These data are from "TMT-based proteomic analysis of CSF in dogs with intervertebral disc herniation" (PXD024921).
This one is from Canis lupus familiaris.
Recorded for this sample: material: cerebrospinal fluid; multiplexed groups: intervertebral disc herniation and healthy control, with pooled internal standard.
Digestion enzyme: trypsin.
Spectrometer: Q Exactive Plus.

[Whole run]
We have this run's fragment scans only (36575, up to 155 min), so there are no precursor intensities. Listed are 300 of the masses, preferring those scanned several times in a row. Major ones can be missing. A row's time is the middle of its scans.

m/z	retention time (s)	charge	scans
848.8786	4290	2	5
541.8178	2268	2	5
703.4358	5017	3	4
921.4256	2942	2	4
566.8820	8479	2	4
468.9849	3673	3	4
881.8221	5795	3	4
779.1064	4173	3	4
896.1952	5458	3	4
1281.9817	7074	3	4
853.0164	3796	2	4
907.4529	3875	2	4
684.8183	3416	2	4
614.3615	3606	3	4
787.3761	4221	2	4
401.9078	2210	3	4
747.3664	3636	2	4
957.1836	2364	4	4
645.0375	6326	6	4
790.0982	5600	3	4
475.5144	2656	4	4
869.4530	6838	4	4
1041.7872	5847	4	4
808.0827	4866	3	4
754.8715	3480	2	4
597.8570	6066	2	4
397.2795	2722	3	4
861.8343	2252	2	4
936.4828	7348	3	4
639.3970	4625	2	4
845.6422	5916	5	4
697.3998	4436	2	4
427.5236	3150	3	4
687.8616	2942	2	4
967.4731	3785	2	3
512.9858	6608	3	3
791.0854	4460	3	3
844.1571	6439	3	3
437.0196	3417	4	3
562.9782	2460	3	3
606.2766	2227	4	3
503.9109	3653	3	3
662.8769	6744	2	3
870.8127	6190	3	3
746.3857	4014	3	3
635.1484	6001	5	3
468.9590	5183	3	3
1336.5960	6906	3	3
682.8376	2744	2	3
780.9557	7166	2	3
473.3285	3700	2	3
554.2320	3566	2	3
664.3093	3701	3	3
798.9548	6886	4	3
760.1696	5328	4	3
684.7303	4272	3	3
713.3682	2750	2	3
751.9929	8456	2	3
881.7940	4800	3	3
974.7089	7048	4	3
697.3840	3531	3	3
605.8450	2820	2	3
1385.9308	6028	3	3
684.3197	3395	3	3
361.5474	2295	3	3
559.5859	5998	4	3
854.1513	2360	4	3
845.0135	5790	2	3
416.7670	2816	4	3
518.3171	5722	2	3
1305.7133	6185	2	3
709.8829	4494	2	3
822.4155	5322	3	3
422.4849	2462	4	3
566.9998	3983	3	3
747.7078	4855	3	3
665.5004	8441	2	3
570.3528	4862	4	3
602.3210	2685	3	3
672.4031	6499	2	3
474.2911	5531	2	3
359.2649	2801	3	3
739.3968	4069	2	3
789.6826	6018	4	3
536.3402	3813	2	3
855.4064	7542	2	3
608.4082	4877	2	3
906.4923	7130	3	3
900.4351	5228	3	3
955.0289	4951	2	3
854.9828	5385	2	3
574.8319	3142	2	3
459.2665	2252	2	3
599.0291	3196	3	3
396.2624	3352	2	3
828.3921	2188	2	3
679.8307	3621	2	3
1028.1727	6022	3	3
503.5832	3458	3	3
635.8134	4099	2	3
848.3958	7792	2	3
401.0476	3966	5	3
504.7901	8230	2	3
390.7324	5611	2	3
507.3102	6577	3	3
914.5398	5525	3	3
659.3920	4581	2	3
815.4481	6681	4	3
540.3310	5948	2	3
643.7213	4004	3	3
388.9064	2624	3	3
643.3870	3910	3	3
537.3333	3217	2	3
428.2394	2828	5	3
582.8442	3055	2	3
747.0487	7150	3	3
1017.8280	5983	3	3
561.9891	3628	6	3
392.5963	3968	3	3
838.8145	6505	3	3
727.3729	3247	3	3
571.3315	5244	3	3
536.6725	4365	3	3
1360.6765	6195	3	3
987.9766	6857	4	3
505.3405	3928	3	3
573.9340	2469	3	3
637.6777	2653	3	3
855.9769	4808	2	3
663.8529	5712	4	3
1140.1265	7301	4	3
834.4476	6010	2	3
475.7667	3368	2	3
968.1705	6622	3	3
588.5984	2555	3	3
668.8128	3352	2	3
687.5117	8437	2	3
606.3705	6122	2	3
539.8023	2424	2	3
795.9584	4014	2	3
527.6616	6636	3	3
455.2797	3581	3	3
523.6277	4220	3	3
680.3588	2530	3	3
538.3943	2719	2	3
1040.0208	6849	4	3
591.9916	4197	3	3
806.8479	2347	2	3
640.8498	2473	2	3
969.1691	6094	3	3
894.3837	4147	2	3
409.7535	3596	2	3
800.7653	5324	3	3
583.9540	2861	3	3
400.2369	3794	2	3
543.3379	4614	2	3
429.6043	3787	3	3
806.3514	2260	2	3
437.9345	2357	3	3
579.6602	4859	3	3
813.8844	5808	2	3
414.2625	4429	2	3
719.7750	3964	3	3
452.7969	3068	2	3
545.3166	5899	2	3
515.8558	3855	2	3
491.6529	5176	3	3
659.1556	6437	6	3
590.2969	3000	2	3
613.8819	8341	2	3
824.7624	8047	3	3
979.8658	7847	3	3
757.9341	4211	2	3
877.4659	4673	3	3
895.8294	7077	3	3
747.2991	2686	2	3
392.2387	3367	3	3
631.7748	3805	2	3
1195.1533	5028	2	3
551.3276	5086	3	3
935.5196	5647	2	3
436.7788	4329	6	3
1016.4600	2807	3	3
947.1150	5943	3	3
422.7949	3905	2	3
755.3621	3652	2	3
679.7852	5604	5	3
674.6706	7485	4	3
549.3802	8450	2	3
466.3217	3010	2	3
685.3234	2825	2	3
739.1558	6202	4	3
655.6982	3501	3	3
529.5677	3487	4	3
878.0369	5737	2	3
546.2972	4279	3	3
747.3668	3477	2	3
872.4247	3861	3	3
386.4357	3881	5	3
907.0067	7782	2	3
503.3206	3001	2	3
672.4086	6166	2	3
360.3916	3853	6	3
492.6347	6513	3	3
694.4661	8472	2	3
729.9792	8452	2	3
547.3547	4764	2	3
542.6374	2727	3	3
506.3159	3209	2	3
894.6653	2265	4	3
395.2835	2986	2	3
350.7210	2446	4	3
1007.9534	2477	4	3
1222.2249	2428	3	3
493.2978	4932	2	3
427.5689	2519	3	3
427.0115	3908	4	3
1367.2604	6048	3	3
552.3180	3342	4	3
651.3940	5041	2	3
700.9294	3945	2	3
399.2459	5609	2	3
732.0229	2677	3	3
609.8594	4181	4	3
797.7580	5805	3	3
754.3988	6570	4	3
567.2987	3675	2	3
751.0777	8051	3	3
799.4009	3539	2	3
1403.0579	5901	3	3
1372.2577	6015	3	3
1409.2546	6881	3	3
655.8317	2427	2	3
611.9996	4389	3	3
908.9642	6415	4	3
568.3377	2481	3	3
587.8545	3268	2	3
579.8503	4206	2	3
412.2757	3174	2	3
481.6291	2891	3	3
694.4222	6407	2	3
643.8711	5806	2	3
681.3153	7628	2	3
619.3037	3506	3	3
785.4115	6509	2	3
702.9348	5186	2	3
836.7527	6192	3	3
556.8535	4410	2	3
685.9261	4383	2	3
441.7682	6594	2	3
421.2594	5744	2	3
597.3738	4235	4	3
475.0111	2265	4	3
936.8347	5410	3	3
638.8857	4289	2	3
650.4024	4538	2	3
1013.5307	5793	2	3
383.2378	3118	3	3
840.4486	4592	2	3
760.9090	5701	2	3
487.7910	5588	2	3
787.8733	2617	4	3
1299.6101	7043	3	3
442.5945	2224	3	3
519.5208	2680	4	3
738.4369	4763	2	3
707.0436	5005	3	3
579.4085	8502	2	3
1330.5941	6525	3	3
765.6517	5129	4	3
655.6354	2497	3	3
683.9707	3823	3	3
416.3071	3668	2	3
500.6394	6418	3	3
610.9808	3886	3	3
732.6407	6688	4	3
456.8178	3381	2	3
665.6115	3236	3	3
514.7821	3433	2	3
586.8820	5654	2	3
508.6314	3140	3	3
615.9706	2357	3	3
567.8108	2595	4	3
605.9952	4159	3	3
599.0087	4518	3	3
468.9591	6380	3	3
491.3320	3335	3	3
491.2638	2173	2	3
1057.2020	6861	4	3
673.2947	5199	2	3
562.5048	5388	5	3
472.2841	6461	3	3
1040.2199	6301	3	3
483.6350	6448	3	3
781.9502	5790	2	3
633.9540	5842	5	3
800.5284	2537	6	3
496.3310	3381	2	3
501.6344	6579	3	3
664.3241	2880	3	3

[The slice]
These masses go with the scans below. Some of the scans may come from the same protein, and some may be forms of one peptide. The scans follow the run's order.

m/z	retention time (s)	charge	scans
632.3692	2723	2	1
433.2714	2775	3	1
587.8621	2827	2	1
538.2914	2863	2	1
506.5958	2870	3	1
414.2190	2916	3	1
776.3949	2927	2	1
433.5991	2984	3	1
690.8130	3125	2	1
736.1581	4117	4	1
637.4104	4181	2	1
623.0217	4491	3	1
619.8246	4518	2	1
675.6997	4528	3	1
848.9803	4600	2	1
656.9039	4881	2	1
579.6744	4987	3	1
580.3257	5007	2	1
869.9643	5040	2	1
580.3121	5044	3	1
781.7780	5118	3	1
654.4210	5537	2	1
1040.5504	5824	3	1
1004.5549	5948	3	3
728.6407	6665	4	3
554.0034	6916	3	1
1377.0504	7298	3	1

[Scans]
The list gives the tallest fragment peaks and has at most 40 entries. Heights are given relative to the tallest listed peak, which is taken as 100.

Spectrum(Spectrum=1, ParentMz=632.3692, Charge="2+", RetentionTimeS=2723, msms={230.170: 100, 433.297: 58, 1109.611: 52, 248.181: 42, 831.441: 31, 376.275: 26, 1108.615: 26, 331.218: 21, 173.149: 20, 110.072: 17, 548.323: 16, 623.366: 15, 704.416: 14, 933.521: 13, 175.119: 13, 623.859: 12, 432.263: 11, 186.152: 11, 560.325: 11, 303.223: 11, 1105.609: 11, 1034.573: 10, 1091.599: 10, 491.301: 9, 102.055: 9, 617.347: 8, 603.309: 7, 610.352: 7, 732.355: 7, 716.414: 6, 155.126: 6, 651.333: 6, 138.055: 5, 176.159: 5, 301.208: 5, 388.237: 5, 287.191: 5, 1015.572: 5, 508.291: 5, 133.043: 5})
Candidate: [+229.1629]-TTQGVDGK[+229.1629] (99%)
Fragment assignments: 230.170 [cleaved tag] | 433.297 [y2] | 831.441 [b6] | 376.275 [y1] | 331.218 [b1] | 548.323 [y3] | 623.366 [precursor-H2O++] | 704.416 [y5] | 933.521 [y7] | 623.859 [precursor-NH3++] | 432.263 [b2] | 560.325 [b3] | 303.223 [a1] | 617.347 [b4] | 716.414 [b5]

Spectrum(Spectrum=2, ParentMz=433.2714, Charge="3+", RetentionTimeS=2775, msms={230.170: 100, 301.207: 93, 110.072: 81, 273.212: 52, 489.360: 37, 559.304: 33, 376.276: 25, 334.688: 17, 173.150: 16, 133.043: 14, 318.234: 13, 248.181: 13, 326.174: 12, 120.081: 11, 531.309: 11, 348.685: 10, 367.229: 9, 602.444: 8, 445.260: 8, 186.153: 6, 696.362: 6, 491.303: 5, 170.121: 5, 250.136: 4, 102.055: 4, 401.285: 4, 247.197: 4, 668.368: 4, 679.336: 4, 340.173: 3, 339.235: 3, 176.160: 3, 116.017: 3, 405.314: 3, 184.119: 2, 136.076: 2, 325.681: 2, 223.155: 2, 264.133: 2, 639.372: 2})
Candidate: [+229.1629]-TNNHILK[+229.1629] (98%)
Fragment assignments: 230.170 [cleaved tag] | 110.072 [imm(H)] | 489.360 [y2] | 559.304 [b3] | 376.276 [y1] | 531.309 [a3] | 348.685 [b4++] | 602.444 [y3] | 445.260 [b2] | 696.362 [b4] | 668.368 [a4] | 679.336 [b4-NH3] | 340.173 [b4-NH3++]

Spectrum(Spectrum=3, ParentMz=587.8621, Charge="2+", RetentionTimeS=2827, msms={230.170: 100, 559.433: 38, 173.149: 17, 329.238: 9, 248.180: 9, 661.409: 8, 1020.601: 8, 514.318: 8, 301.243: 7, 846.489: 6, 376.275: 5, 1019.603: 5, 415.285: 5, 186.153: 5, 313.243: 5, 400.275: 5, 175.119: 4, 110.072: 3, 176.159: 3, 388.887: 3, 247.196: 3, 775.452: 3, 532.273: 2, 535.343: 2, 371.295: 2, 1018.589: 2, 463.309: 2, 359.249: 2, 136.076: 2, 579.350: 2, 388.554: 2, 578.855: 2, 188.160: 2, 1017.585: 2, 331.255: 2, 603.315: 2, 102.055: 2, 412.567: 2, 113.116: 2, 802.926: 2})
Candidate: [+229.1629]-VANPTK[+229.1629]S (85%)
Fragment assignments: 230.170 [cleaved tag] | 329.238 [b1] | 661.409 [y4] | 514.318 [b3] | 301.243 [a1] | 846.489 [y6] | 400.275 [b2] | 775.452 [y5] | 535.343 [b6++] | 463.309 [y2] | 579.350 [precursor-NH3++] | 578.855 [precursor-H2O++]

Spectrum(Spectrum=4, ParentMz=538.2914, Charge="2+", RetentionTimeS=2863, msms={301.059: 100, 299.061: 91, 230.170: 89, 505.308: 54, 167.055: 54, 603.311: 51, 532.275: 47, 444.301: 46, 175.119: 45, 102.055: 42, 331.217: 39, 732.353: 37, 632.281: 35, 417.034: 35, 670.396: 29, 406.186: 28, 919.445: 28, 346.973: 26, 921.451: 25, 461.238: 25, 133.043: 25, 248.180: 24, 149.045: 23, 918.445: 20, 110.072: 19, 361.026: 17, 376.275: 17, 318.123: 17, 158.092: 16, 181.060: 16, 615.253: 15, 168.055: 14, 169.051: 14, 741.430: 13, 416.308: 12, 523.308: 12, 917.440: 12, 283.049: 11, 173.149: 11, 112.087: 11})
Candidate: [+229.1629]-TIPEAC[+57.0215]R (98%)
Fragment assignments: 230.170 [cleaved tag] | 444.301 [b2] | 175.119 [y1] | 102.055 [imm(E)] | 331.217 [b1] | 632.281 [y5] | 670.396 [b4] | 406.186 [y3] | 133.043 [imm(C(cam))] | 318.123 [y2-NH3] | 158.092 [y1-NH3] | 615.253 [y5-NH3] | 741.430 [b5] | 416.308 [a2] | 112.087 [imm(R-NH3)]

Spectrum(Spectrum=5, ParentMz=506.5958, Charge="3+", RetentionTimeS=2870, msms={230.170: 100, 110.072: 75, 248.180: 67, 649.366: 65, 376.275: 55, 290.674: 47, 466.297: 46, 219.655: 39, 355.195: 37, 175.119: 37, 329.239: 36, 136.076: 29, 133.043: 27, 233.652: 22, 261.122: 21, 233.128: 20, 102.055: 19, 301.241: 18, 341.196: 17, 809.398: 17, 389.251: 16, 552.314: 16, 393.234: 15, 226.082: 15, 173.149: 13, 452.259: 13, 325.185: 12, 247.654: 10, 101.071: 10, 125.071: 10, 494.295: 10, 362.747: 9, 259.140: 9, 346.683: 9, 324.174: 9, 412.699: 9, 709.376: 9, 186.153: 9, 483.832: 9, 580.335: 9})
Candidate: [+229.1629]-VHNEC[+57.0215]PYITR (99%)
Fragment assignments: 230.170 [cleaved tag] | 110.072 [imm(H)] | 649.366 [y5] | 290.674 [b3++] | 466.297 [b2] | 355.195 [b4++] | 175.119 [y1] | 329.239 [b1] | 136.076 [imm(Y)] | 133.043 [imm(C(cam))] | 233.652 [b2++] | 261.122 [PY internal] | 233.128 [PY-CO internal] | 102.055 [imm(E)] | 301.241 [a1] | 809.398 [y6] | 389.251 [y3] | 552.314 [y4] | 325.185 [y5++] | 259.140 [y2-NH3] | 346.683 [b4-NH3++] | 709.376 [b4] | 580.335 [b3]

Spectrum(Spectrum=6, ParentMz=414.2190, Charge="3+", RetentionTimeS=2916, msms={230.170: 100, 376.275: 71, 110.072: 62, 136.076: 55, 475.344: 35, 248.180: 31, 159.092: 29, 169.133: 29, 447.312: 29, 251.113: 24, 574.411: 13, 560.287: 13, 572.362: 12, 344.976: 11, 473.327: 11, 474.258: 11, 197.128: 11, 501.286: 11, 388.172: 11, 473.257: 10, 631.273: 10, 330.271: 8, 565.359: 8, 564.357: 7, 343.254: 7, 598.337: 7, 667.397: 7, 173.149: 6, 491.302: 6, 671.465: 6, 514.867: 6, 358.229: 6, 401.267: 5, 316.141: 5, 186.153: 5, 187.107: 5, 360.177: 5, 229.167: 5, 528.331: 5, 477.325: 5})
Candidate: [+42.0106]-AHHWGYAK[+229.1629] (99%)
Fragment assignments: 230.170 [cleaved tag] | 376.275 [y1] | 110.072 [imm(H)] | 136.076 [imm(Y)] | 159.092 [imm(W)] | 447.312 [y2] | 251.113 [b2] | 388.172 [b3] | 631.273 [b5] | 667.397 [y4] | 316.141 [b5++] | 360.177 [a3]

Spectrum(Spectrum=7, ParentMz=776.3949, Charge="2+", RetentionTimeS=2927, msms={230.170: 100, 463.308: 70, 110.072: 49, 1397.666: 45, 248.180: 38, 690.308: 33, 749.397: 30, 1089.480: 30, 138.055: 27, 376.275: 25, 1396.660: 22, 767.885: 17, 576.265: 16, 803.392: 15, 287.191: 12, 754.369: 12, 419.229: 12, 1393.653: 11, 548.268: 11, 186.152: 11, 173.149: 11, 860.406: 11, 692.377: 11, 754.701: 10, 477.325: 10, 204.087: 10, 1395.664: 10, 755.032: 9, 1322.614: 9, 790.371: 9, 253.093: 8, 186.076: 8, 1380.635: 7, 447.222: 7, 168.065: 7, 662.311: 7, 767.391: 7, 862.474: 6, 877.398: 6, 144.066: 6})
Candidate: [+229.1629]-GC[+57.0215]ENIGGGDSK[+229.1629] (99%)
Fragment assignments: 230.170 [cleaved tag] | 463.308 [y2] | 690.308 [b4] | 749.397 [y6] | 1089.480 [b9] | 376.275 [y1] | 767.885 [precursor-NH3++] | 576.265 [b3] | 803.392 [b5] | 287.191 [b1] | 419.229 [a2] | 548.268 [a3] | 860.406 [b6] | 692.377 [y5] | 447.222 [b2] | 662.311 [a4] | 767.391 [precursor-H2O++] | 862.474 [y7]

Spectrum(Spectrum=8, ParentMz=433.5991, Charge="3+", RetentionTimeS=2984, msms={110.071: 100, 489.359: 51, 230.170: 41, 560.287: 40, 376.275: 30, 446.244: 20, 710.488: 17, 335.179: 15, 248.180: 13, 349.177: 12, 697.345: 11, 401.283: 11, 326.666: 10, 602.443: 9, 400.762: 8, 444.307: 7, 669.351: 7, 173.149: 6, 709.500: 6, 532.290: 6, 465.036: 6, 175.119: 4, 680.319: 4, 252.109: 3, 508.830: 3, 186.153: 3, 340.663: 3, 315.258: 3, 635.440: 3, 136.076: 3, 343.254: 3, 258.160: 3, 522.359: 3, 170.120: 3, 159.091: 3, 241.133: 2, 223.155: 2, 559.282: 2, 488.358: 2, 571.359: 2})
Against scan 2, this peptide measures about 0.98 Da heavier. Recurring here: scan 2's y1, y2 and y3. Shifted by that mass, divided by the ion's charge: scan 2's b2 to 446.244, b3 to 560.287, b4 to 697.345, b4++ to 349.177.
Candidate: [+229.1629]-TN[+0.9840]NHILK[+229.1629] (95%)
Fragment assignments: 110.071 [imm(H)] | 489.359 [y2] | 230.170 [cleaved tag] | 560.287 [b3] | 376.275 [y1] | 446.244 [b2] | 349.177 [b4++] | 697.345 [b4] | 602.443 [y3] | 669.351 [a4] | 532.290 [a3] | 680.319 [b4-NH3] | 252.109 [NH internal] | 340.663 [b4-NH3++]

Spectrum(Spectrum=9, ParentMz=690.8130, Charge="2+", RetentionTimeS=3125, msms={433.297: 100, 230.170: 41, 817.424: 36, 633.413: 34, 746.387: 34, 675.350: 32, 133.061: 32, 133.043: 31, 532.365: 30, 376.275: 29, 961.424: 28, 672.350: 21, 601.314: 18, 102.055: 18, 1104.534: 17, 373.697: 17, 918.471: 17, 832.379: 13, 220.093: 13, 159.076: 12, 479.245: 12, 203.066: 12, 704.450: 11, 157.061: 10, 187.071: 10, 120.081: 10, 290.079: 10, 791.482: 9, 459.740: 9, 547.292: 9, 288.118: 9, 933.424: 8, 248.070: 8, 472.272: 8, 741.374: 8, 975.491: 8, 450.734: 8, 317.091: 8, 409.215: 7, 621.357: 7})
Candidate: [+229.1629]-NQEAC[+57.0215]ELSSN (90%)
Fragment assignments: 230.170 [cleaved tag] | 133.061 [y1] | 133.043 [imm(C(cam))] | 961.424 [b6] | 672.350 [b4] | 601.314 [b3] | 102.055 [imm(E)] | 832.379 [b5] | 220.093 [y2] | 203.066 [y2-NH3] | 933.424 [a6] | 472.272 [b2]

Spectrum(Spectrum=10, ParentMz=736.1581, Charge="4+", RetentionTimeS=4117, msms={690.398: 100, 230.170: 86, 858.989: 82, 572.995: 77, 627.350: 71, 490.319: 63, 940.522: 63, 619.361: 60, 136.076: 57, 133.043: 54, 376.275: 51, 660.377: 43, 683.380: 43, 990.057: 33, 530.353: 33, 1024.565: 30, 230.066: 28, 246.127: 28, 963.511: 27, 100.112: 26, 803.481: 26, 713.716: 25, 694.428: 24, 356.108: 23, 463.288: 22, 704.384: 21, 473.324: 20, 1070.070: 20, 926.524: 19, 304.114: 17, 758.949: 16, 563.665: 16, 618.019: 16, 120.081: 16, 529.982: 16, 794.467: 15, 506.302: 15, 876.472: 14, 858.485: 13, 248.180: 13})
Candidate: [+229.1629]-K[+229.1629]VDK[+229.1629]NDEAEYVC[+57.0215]IAENK[+229.1629] (99%)
Fragment assignments: 690.398 [y4] | 230.170 [cleaved tag] | 858.989 [b9++] | 572.995 [b9+++] | 627.350 [b10+++] | 490.319 [y2] | 940.522 [b10++] | 619.361 [y3] | 136.076 [imm(Y)] | 133.043 [imm(C(cam))] | 376.275 [y1] | 660.377 [b11+++] | 990.057 [b11++] | 963.511 [y6] | 803.481 [y5] | 713.716 [b12+++] | 694.428 [b6++] | 463.288 [b6+++] | 1070.070 [b12++] | 758.949 [b7++] | 529.982 [b8+++] | 794.467 [b8++] | 506.302 [b7+++]

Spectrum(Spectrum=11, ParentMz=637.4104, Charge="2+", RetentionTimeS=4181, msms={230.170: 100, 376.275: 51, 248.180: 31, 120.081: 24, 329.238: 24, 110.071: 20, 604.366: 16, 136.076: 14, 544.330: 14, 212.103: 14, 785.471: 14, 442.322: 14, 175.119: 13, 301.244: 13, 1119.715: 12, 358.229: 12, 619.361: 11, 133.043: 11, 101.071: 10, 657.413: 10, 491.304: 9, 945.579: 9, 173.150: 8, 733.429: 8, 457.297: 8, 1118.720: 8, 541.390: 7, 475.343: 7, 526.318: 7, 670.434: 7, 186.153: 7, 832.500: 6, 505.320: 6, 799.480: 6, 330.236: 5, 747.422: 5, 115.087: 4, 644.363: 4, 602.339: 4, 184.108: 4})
Candidate: [+229.1629]-VLVEEVK[+229.1629] (99%)
Fragment assignments: 230.170 [cleaved tag] | 376.275 [y1] | 329.238 [b1] | 442.322 [b2] | 301.244 [a1] | 945.579 [y6] | 733.429 [y4] | 541.390 [b3] | 475.343 [y2] | 670.434 [b4] | 832.500 [y5] | 799.480 [b5]

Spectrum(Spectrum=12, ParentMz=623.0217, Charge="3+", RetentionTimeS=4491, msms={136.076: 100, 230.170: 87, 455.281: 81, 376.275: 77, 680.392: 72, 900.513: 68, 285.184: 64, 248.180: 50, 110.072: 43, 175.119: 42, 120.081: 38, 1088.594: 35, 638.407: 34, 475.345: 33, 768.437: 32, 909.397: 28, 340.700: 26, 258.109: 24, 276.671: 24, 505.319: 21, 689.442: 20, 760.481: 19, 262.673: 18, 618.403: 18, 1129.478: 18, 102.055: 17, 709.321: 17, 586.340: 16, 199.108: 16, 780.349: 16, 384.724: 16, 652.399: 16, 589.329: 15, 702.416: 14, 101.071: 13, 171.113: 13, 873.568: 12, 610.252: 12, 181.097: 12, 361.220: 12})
Candidate: unassigned

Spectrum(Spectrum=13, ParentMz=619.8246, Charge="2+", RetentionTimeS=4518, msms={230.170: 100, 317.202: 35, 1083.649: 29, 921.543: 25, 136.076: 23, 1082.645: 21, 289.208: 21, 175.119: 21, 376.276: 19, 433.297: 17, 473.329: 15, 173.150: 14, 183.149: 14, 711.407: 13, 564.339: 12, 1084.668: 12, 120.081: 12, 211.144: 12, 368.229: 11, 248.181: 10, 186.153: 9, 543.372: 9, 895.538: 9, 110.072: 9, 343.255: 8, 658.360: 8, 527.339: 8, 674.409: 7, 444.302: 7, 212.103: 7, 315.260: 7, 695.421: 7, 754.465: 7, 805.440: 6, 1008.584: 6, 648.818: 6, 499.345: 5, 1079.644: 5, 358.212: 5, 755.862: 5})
Candidate: [+229.1629]-AIEDFMQR (60%)
Fragment assignments: 230.170 [cleaved tag] | 175.119 [y1] | 120.081 [imm(F)] | 658.360 [b4] | 805.440 [b5]
Probably co-isolated: [+229.1629]-SPLFMGK[+229.1629], 2+, precursor 619.37. Ions: 376.276 [y1] | 433.297 [y2] | 527.339 [b3] | 564.339 [y3] | 674.409 [b4] | 711.407 [y4] | 921.543 [y6]

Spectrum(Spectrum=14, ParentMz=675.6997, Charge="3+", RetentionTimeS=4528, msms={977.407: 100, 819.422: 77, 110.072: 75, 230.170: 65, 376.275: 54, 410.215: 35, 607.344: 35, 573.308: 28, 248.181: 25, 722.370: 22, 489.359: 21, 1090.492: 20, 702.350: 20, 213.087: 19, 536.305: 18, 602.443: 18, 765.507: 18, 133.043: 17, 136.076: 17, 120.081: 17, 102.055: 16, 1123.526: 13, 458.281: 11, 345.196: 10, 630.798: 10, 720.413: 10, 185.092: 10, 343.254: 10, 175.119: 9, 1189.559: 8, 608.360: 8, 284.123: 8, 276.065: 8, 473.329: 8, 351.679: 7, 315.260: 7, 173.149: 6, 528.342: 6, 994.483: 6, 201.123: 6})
Candidate: [+229.1629]-ITFEC[+57.0215]NEHYILK[+229.1629] (99%)
Fragment assignments: 110.072 [imm(H)] | 230.170 [cleaved tag] | 376.275 [y1] | 489.359 [y2] | 602.443 [y3] | 765.507 [y4] | 133.043 [imm(C(cam))] | 136.076 [imm(Y)] | 120.081 [imm(F)] | 102.055 [imm(E)] | 1123.526 [b7] | 630.798 [b8++] | 720.413 [b4] | 343.254 [b1] | 315.260 [a1] | 994.483 [b6]

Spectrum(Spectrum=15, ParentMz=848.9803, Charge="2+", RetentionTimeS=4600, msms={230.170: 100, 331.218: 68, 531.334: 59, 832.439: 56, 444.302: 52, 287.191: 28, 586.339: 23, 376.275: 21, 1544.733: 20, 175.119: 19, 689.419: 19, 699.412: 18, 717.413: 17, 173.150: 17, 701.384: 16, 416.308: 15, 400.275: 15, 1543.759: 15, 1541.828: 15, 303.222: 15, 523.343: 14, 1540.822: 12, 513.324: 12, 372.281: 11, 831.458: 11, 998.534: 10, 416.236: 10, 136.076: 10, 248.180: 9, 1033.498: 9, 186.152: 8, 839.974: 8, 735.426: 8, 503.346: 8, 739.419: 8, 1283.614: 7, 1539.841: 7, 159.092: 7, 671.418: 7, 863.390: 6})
Candidate: [+229.1629]-GLGEISTASEFK[+229.1629] (99%)
Fragment assignments: 230.170 [cleaved tag] | 287.191 [b1] | 586.339 [b4] | 376.275 [y1] | 400.275 [b2] | 523.343 [y2] | 372.281 [a2] | 998.534 [y7] | 839.974 [precursor-H2O++] | 739.419 [y4]

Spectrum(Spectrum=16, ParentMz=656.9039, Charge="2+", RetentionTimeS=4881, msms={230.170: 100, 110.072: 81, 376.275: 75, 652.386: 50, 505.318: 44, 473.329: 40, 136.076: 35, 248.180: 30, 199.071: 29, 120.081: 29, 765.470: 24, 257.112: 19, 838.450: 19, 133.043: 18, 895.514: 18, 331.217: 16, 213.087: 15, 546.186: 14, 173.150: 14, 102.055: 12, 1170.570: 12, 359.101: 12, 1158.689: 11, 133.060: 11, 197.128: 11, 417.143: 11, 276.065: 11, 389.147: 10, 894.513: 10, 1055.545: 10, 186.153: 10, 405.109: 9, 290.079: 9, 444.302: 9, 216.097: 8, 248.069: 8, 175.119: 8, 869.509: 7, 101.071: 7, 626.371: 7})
Candidate: [+229.1629]-TIFAFQK[+229.1629] (95%)
Fragment assignments: 230.170 [cleaved tag] | 376.275 [y1] | 120.081 [imm(F)] | 331.217 [b1] | 444.302 [b2] | 869.509 [y5] | 101.071 [imm(Q)]

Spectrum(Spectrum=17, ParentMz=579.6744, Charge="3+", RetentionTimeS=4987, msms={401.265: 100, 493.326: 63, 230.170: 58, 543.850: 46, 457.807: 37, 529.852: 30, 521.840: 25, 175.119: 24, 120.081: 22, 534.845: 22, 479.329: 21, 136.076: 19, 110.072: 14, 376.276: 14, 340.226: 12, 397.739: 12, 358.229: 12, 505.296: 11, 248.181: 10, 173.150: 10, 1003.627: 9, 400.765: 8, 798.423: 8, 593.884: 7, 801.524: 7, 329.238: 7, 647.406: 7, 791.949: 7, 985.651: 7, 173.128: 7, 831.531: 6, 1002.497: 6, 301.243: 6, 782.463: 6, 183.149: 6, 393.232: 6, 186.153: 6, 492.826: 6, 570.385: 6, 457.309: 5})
Candidate: [+229.1629]-QFPILDDFK[+229.1629]R (90%)
Fragment assignments: 230.170 [cleaved tag] | 175.119 [y1] | 120.081 [imm(F)] | 340.226 [y3++] | 397.739 [y4++] | 358.229 [b1] | 505.296 [b2]

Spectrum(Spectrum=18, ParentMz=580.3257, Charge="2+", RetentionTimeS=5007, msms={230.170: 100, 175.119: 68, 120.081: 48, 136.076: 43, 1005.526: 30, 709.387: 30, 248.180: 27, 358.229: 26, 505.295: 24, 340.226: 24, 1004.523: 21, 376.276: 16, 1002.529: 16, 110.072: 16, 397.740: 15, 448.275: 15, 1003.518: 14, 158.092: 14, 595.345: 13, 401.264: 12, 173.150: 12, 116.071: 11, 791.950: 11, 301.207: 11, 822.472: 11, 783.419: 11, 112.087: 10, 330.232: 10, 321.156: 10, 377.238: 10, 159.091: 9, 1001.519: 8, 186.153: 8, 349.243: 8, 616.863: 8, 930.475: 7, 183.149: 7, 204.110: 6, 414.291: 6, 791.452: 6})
Candidate: [+229.1629]-FAFNLYR (99%)
Fragment assignments: 230.170 [cleaved tag] | 175.119 [y1] | 120.081 [imm(F)] | 136.076 [imm(Y)] | 709.387 [b4] | 448.275 [b2] | 158.092 [y1-NH3] | 595.345 [b3] | 822.472 [b5] | 783.419 [y6] | 112.087 [imm(R-NH3)] | 321.156 [y2-NH3] | 377.238 [b1] | 349.243 [a1]

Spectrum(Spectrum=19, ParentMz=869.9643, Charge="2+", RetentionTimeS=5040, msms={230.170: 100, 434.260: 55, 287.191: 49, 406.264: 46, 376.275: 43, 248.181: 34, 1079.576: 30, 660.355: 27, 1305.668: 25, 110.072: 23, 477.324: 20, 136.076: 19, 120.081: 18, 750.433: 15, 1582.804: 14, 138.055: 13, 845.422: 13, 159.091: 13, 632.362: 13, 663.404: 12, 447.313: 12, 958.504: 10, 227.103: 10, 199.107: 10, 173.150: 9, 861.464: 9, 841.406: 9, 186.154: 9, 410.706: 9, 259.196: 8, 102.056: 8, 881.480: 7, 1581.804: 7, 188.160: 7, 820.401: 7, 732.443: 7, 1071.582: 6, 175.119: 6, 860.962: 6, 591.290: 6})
Candidate: [+229.1629]-GFPEPTMSWTK[+229.1629] (99%)
Fragment assignments: 230.170 [cleaved tag] | 434.260 [b2] | 287.191 [b1] | 406.264 [a2] | 376.275 [y1] | 1079.576 [y7] | 660.355 [b4] | 1305.668 [y9] | 477.324 [y2] | 120.081 [imm(F)] | 750.433 [y4] | 159.091 [imm(W)] | 632.362 [a4] | 663.404 [y3] | 227.103 [PE internal] | 199.107 [PT internal] | 861.464 [precursor-H2O++ 13C] | 259.196 [a1] | 102.056 [imm(E)] | 881.480 [y5] | 860.962 [precursor-H2O++]

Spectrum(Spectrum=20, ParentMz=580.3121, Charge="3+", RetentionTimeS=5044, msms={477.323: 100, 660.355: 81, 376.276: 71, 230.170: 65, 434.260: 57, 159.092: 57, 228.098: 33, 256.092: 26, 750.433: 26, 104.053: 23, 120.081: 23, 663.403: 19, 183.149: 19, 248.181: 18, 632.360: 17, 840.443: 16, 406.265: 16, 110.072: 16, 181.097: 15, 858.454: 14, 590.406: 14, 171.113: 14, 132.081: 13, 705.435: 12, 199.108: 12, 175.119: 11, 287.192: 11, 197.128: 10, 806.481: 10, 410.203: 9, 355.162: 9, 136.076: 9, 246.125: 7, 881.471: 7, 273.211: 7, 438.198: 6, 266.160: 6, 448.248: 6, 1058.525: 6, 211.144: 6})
Same neutral mass as scan 19, in a different charge state and at about the same time. Shared peaks include that scan's b1, b2, b4, y1, y2, y3, y4 and y5.
Candidate: [+229.1629]-GFPEPTMSWTK[+229.1629] (99%)
Fragment assignments: 477.323 [y2] | 660.355 [b4] | 376.276 [y1] | 230.170 [cleaved tag] | 434.260 [b2] | 159.092 [imm(W)] | 750.433 [y4] | 104.053 [imm(M)] | 120.081 [imm(F)] | 663.403 [y3] | 632.360 [a4] | 840.443 [b6-H2O] | 406.265 [a2] | 181.097 [PT-H2O internal] | 858.454 [b6] | 171.113 [PT-CO internal] | 199.108 [PT internal] | 287.192 [b1] | 881.471 [y5] | 1058.525 [b8-H2O]

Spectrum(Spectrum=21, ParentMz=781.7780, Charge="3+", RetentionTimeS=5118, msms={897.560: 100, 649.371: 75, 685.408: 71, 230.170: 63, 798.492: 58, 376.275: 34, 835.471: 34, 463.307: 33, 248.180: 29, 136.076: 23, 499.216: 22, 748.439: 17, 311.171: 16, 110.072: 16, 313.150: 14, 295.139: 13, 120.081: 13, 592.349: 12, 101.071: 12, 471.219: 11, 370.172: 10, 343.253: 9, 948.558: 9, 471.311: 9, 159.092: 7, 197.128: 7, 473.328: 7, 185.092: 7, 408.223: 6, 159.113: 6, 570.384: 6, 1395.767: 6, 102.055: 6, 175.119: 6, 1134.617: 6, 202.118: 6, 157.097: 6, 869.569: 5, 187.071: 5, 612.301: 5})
Candidate: [+229.1629]-LQVDIVPSQGEISVGESK[+229.1629] (99%)
Fragment assignments: 897.560 [b6] | 649.371 [y4] | 685.408 [b4] | 230.170 [cleaved tag] | 798.492 [b5] | 376.275 [y1] | 835.471 [y6] | 463.307 [y2] | 499.216 [PSQGE internal] | 748.439 [y5] | 313.150 [PSQ internal] | 295.139 [PSQ-H2O internal] | 592.349 [y3] | 101.071 [imm(Q)] | 370.172 [PSQG internal] | 343.253 [b1] | 948.558 [y7] | 471.311 [b2] | 197.128 [VP internal] | 185.092 [PS internal] | 570.384 [b3] | 1395.767 [b11] | 102.055 [imm(E)] | 1134.617 [y9] | 157.097 [VG internal] | 869.569 [a6] | 187.071 [GE internal] | 612.301 [PSQGEI internal]

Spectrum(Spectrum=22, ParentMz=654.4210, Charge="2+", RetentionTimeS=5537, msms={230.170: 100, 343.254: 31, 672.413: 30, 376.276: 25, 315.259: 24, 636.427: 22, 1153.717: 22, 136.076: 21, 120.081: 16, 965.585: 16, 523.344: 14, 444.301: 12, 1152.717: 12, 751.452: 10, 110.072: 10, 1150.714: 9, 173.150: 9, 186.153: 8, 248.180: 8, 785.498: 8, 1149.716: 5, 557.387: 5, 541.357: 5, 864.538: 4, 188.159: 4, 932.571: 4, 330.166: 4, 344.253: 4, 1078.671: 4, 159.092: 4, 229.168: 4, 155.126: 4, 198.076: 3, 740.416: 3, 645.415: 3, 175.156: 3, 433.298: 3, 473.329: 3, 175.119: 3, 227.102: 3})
Candidate: [+229.1629]-ITIDLFK[+229.1629] (99%)
Fragment assignments: 230.170 [cleaved tag] | 343.254 [b1] | 672.413 [b4] | 376.276 [y1] | 315.259 [a1] | 636.427 [y3] | 120.081 [imm(F)] | 965.585 [y6] | 523.344 [y2] | 444.301 [b2] | 751.452 [y4] | 785.498 [b5] | 557.387 [b3] | 864.538 [y5] | 932.571 [b6] | 330.166 [TID internal] | 645.415 [precursor-H2O++]

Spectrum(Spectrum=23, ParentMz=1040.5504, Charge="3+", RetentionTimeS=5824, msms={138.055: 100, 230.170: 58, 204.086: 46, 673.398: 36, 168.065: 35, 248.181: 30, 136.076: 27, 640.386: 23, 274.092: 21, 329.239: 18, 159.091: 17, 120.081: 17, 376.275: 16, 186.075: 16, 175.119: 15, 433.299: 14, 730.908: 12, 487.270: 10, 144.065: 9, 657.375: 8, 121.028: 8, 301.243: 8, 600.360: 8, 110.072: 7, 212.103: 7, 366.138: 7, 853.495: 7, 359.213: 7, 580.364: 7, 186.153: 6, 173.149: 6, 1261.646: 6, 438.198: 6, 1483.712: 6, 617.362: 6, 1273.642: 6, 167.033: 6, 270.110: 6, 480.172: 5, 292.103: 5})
Candidate: unknown

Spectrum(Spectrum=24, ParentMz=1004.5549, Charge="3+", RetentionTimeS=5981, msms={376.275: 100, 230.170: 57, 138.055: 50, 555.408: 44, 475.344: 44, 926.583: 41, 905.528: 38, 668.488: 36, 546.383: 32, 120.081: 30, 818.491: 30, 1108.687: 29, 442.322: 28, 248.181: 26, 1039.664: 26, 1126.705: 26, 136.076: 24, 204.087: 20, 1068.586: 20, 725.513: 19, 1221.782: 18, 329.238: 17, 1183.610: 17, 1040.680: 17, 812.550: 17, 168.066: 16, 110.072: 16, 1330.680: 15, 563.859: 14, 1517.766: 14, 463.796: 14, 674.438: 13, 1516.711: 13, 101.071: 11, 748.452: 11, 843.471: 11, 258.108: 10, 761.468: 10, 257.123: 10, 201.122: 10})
Candidate: [+229.1629]-VLILGSGGLSIGQAGEFDYSGSQAVK[+229.1629] (99%)
Fragment assignments: 376.275 [y1] | 230.170 [cleaved tag] | 555.408 [b3] | 475.344 [y2] | 926.583 [b8] | 905.528 [y7] | 668.488 [b4] | 546.383 [y3] | 120.081 [imm(F)] | 818.491 [y6] | 1108.687 [b10-H2O] | 442.322 [b2] | 1039.664 [b9] | 1126.705 [b10] | 136.076 [imm(Y)] | 1068.586 [y8] | 725.513 [b5] | 1221.782 [b11-H2O] | 329.238 [b1] | 1183.610 [y9] | 812.550 [b6] | 1330.680 [y10] | 674.438 [y4] | 101.071 [imm(Q)] | 258.108 [AGE internal] | 761.468 [y5] | 257.123 [GQA internal] | 201.122 [LS internal]

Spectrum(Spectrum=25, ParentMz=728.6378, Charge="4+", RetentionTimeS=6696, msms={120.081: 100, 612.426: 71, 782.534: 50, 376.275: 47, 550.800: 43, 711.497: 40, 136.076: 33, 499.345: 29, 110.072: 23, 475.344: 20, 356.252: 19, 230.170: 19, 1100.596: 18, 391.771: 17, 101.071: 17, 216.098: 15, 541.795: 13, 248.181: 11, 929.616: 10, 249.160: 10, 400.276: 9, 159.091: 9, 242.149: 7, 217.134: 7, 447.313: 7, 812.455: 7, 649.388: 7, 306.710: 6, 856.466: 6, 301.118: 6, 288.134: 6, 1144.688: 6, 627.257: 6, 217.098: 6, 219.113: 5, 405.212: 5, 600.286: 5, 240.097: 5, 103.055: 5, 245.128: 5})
Candidate: no reliable match

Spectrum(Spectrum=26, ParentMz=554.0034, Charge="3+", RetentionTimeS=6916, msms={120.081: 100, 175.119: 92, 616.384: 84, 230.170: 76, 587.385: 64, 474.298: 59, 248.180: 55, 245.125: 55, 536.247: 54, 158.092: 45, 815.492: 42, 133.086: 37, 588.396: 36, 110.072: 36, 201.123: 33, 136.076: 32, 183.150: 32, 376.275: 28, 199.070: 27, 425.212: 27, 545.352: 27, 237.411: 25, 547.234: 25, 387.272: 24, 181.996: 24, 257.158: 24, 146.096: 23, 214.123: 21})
Candidate: [+229.1629]-LTTAVEDIISLVR via the M+1 peak (99%)
Fragment assignments: 175.119 [y1] | 616.384 [b4] | 230.170 [cleaved tag] | 587.385 [y5] | 474.298 [y4] | 158.092 [y1-NH3] | 815.492 [y7] | 545.352 [b3] | 387.272 [y3] | 257.158 [y2-NH3]

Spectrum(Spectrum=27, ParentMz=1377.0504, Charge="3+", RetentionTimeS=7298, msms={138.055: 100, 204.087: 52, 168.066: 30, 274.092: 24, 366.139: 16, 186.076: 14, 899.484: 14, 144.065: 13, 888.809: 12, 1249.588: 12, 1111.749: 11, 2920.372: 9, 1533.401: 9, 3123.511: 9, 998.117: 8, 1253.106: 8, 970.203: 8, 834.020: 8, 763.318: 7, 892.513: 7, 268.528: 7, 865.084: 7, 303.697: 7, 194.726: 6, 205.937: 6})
Candidate: unknown

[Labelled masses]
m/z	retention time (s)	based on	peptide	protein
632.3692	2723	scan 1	[+229.1629]-TTQGVDGK[+229.1629]	APOM
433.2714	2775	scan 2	[+229.1629]-TNNHILK[+229.1629]	SERPIND1
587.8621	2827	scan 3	[+229.1629]-VANPTK[+229.1629]S	SERPIND1
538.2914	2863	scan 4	[+229.1629]-TIPEAC[+57.0215]R	FBLN5
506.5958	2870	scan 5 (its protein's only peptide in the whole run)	[+229.1629]-VHNEC[+57.0215]PYITR	Carboxypeptidase N catalytic chain (A0A8C0T756) (rests on one peptide)
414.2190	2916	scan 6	[+42.0106]-AHHWGYAK[+229.1629]	CA2
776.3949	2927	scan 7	[+229.1629]-GC[+57.0215]ENIGGGDSK[+229.1629]	MACPF domain-containing protein (A0A8C0RAW4)
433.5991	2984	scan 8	[+229.1629]-TN[+0.9840]NHILK[+229.1629]	SERPIND1
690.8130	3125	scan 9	[+229.1629]-NQEAC[+57.0215]ELSSN	APOM
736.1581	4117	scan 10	[+229.1629]-K[+229.1629]VDK[+229.1629]NDEAEYVC[+57.0215]IAENK[+229.1629]	NCAM1
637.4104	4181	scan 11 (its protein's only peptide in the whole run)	[+229.1629]-VLVEEVK[+229.1629]	CPB2 (rests on one peptide)
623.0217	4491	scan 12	no label	-
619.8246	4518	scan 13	[+229.1629]-AIEDFMQR (uncertain)	Sushi domain-containing protein (A0A8C0NXC8), if the peptide is right
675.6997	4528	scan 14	[+229.1629]-ITFEC[+57.0215]NEHYILK[+229.1629]	Sushi domain-containing protein (A0A8C0NXC8)
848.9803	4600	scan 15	[+229.1629]-GLGEISTASEFK[+229.1629]	NCAM1
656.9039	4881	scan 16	[+229.1629]-TIFAFQK[+229.1629]	Sushi domain-containing protein (A0A8C0NXC8)
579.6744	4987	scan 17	[+229.1629]-QFPILDDFK[+229.1629]R	SERPIND1
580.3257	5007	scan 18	[+229.1629]-FAFNLYR	SERPIND1
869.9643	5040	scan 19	[+229.1629]-GFPEPTMSWTK[+229.1629]	NCAM1
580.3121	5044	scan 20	[+229.1629]-GFPEPTMSWTK[+229.1629]	NCAM1
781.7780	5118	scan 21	[+229.1629]-LQVDIVPSQGEISVGESK[+229.1629]	NCAM1
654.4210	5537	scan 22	[+229.1629]-ITIDLFK[+229.1629]	SERPIND1
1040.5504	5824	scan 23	no label	-
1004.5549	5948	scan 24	[+229.1629]-VLILGSGGLSIGQAGEFDYSGSQAVK[+229.1629]	CPS1
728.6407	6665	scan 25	no label	-
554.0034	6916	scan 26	[+229.1629]-LTTAVEDIISLVR via the M+1 peak	MACPF domain-containing protein (A0A8C0RAW4)
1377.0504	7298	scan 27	no label	-

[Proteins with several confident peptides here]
- Scans 1 and 9: 2 peptides of Apolipoprotein M (APOM, A0A8C0MAQ8). These scans cover residues 30-37 and 179-188 of its 188 residues.
- Scans 2, 3, 8, 17, 18 and 22: 5 peptides of Serpin family D member 1 (SERPIND1, A0A8I3PPY1). These scans cover residues 180-186, 276-285, 309-315, 479-485 and 540-546 of its 546 residues.
- Scans 7 and 26: 2 peptides of MACPF domain-containing protein (A0A8C0RAW4). These scans cover residues 403-413 and 417-429 of its 589 residues.
- Scans 10, 15, 19, 20 and 21: 4 peptides of Neural cell adhesion molecule 1 (NCAM1, A0A8P0NFI9). These scans cover residues 33-50, 252-262, 288-304 and 605-616 of its 1129 residues.
- Scans 14 and 16: 2 peptides of Sushi domain-containing protein (A0A8C0NXC8). These scans cover residues 117-128 and 223-229 of its 270 residues. Scan 13 may belong here too.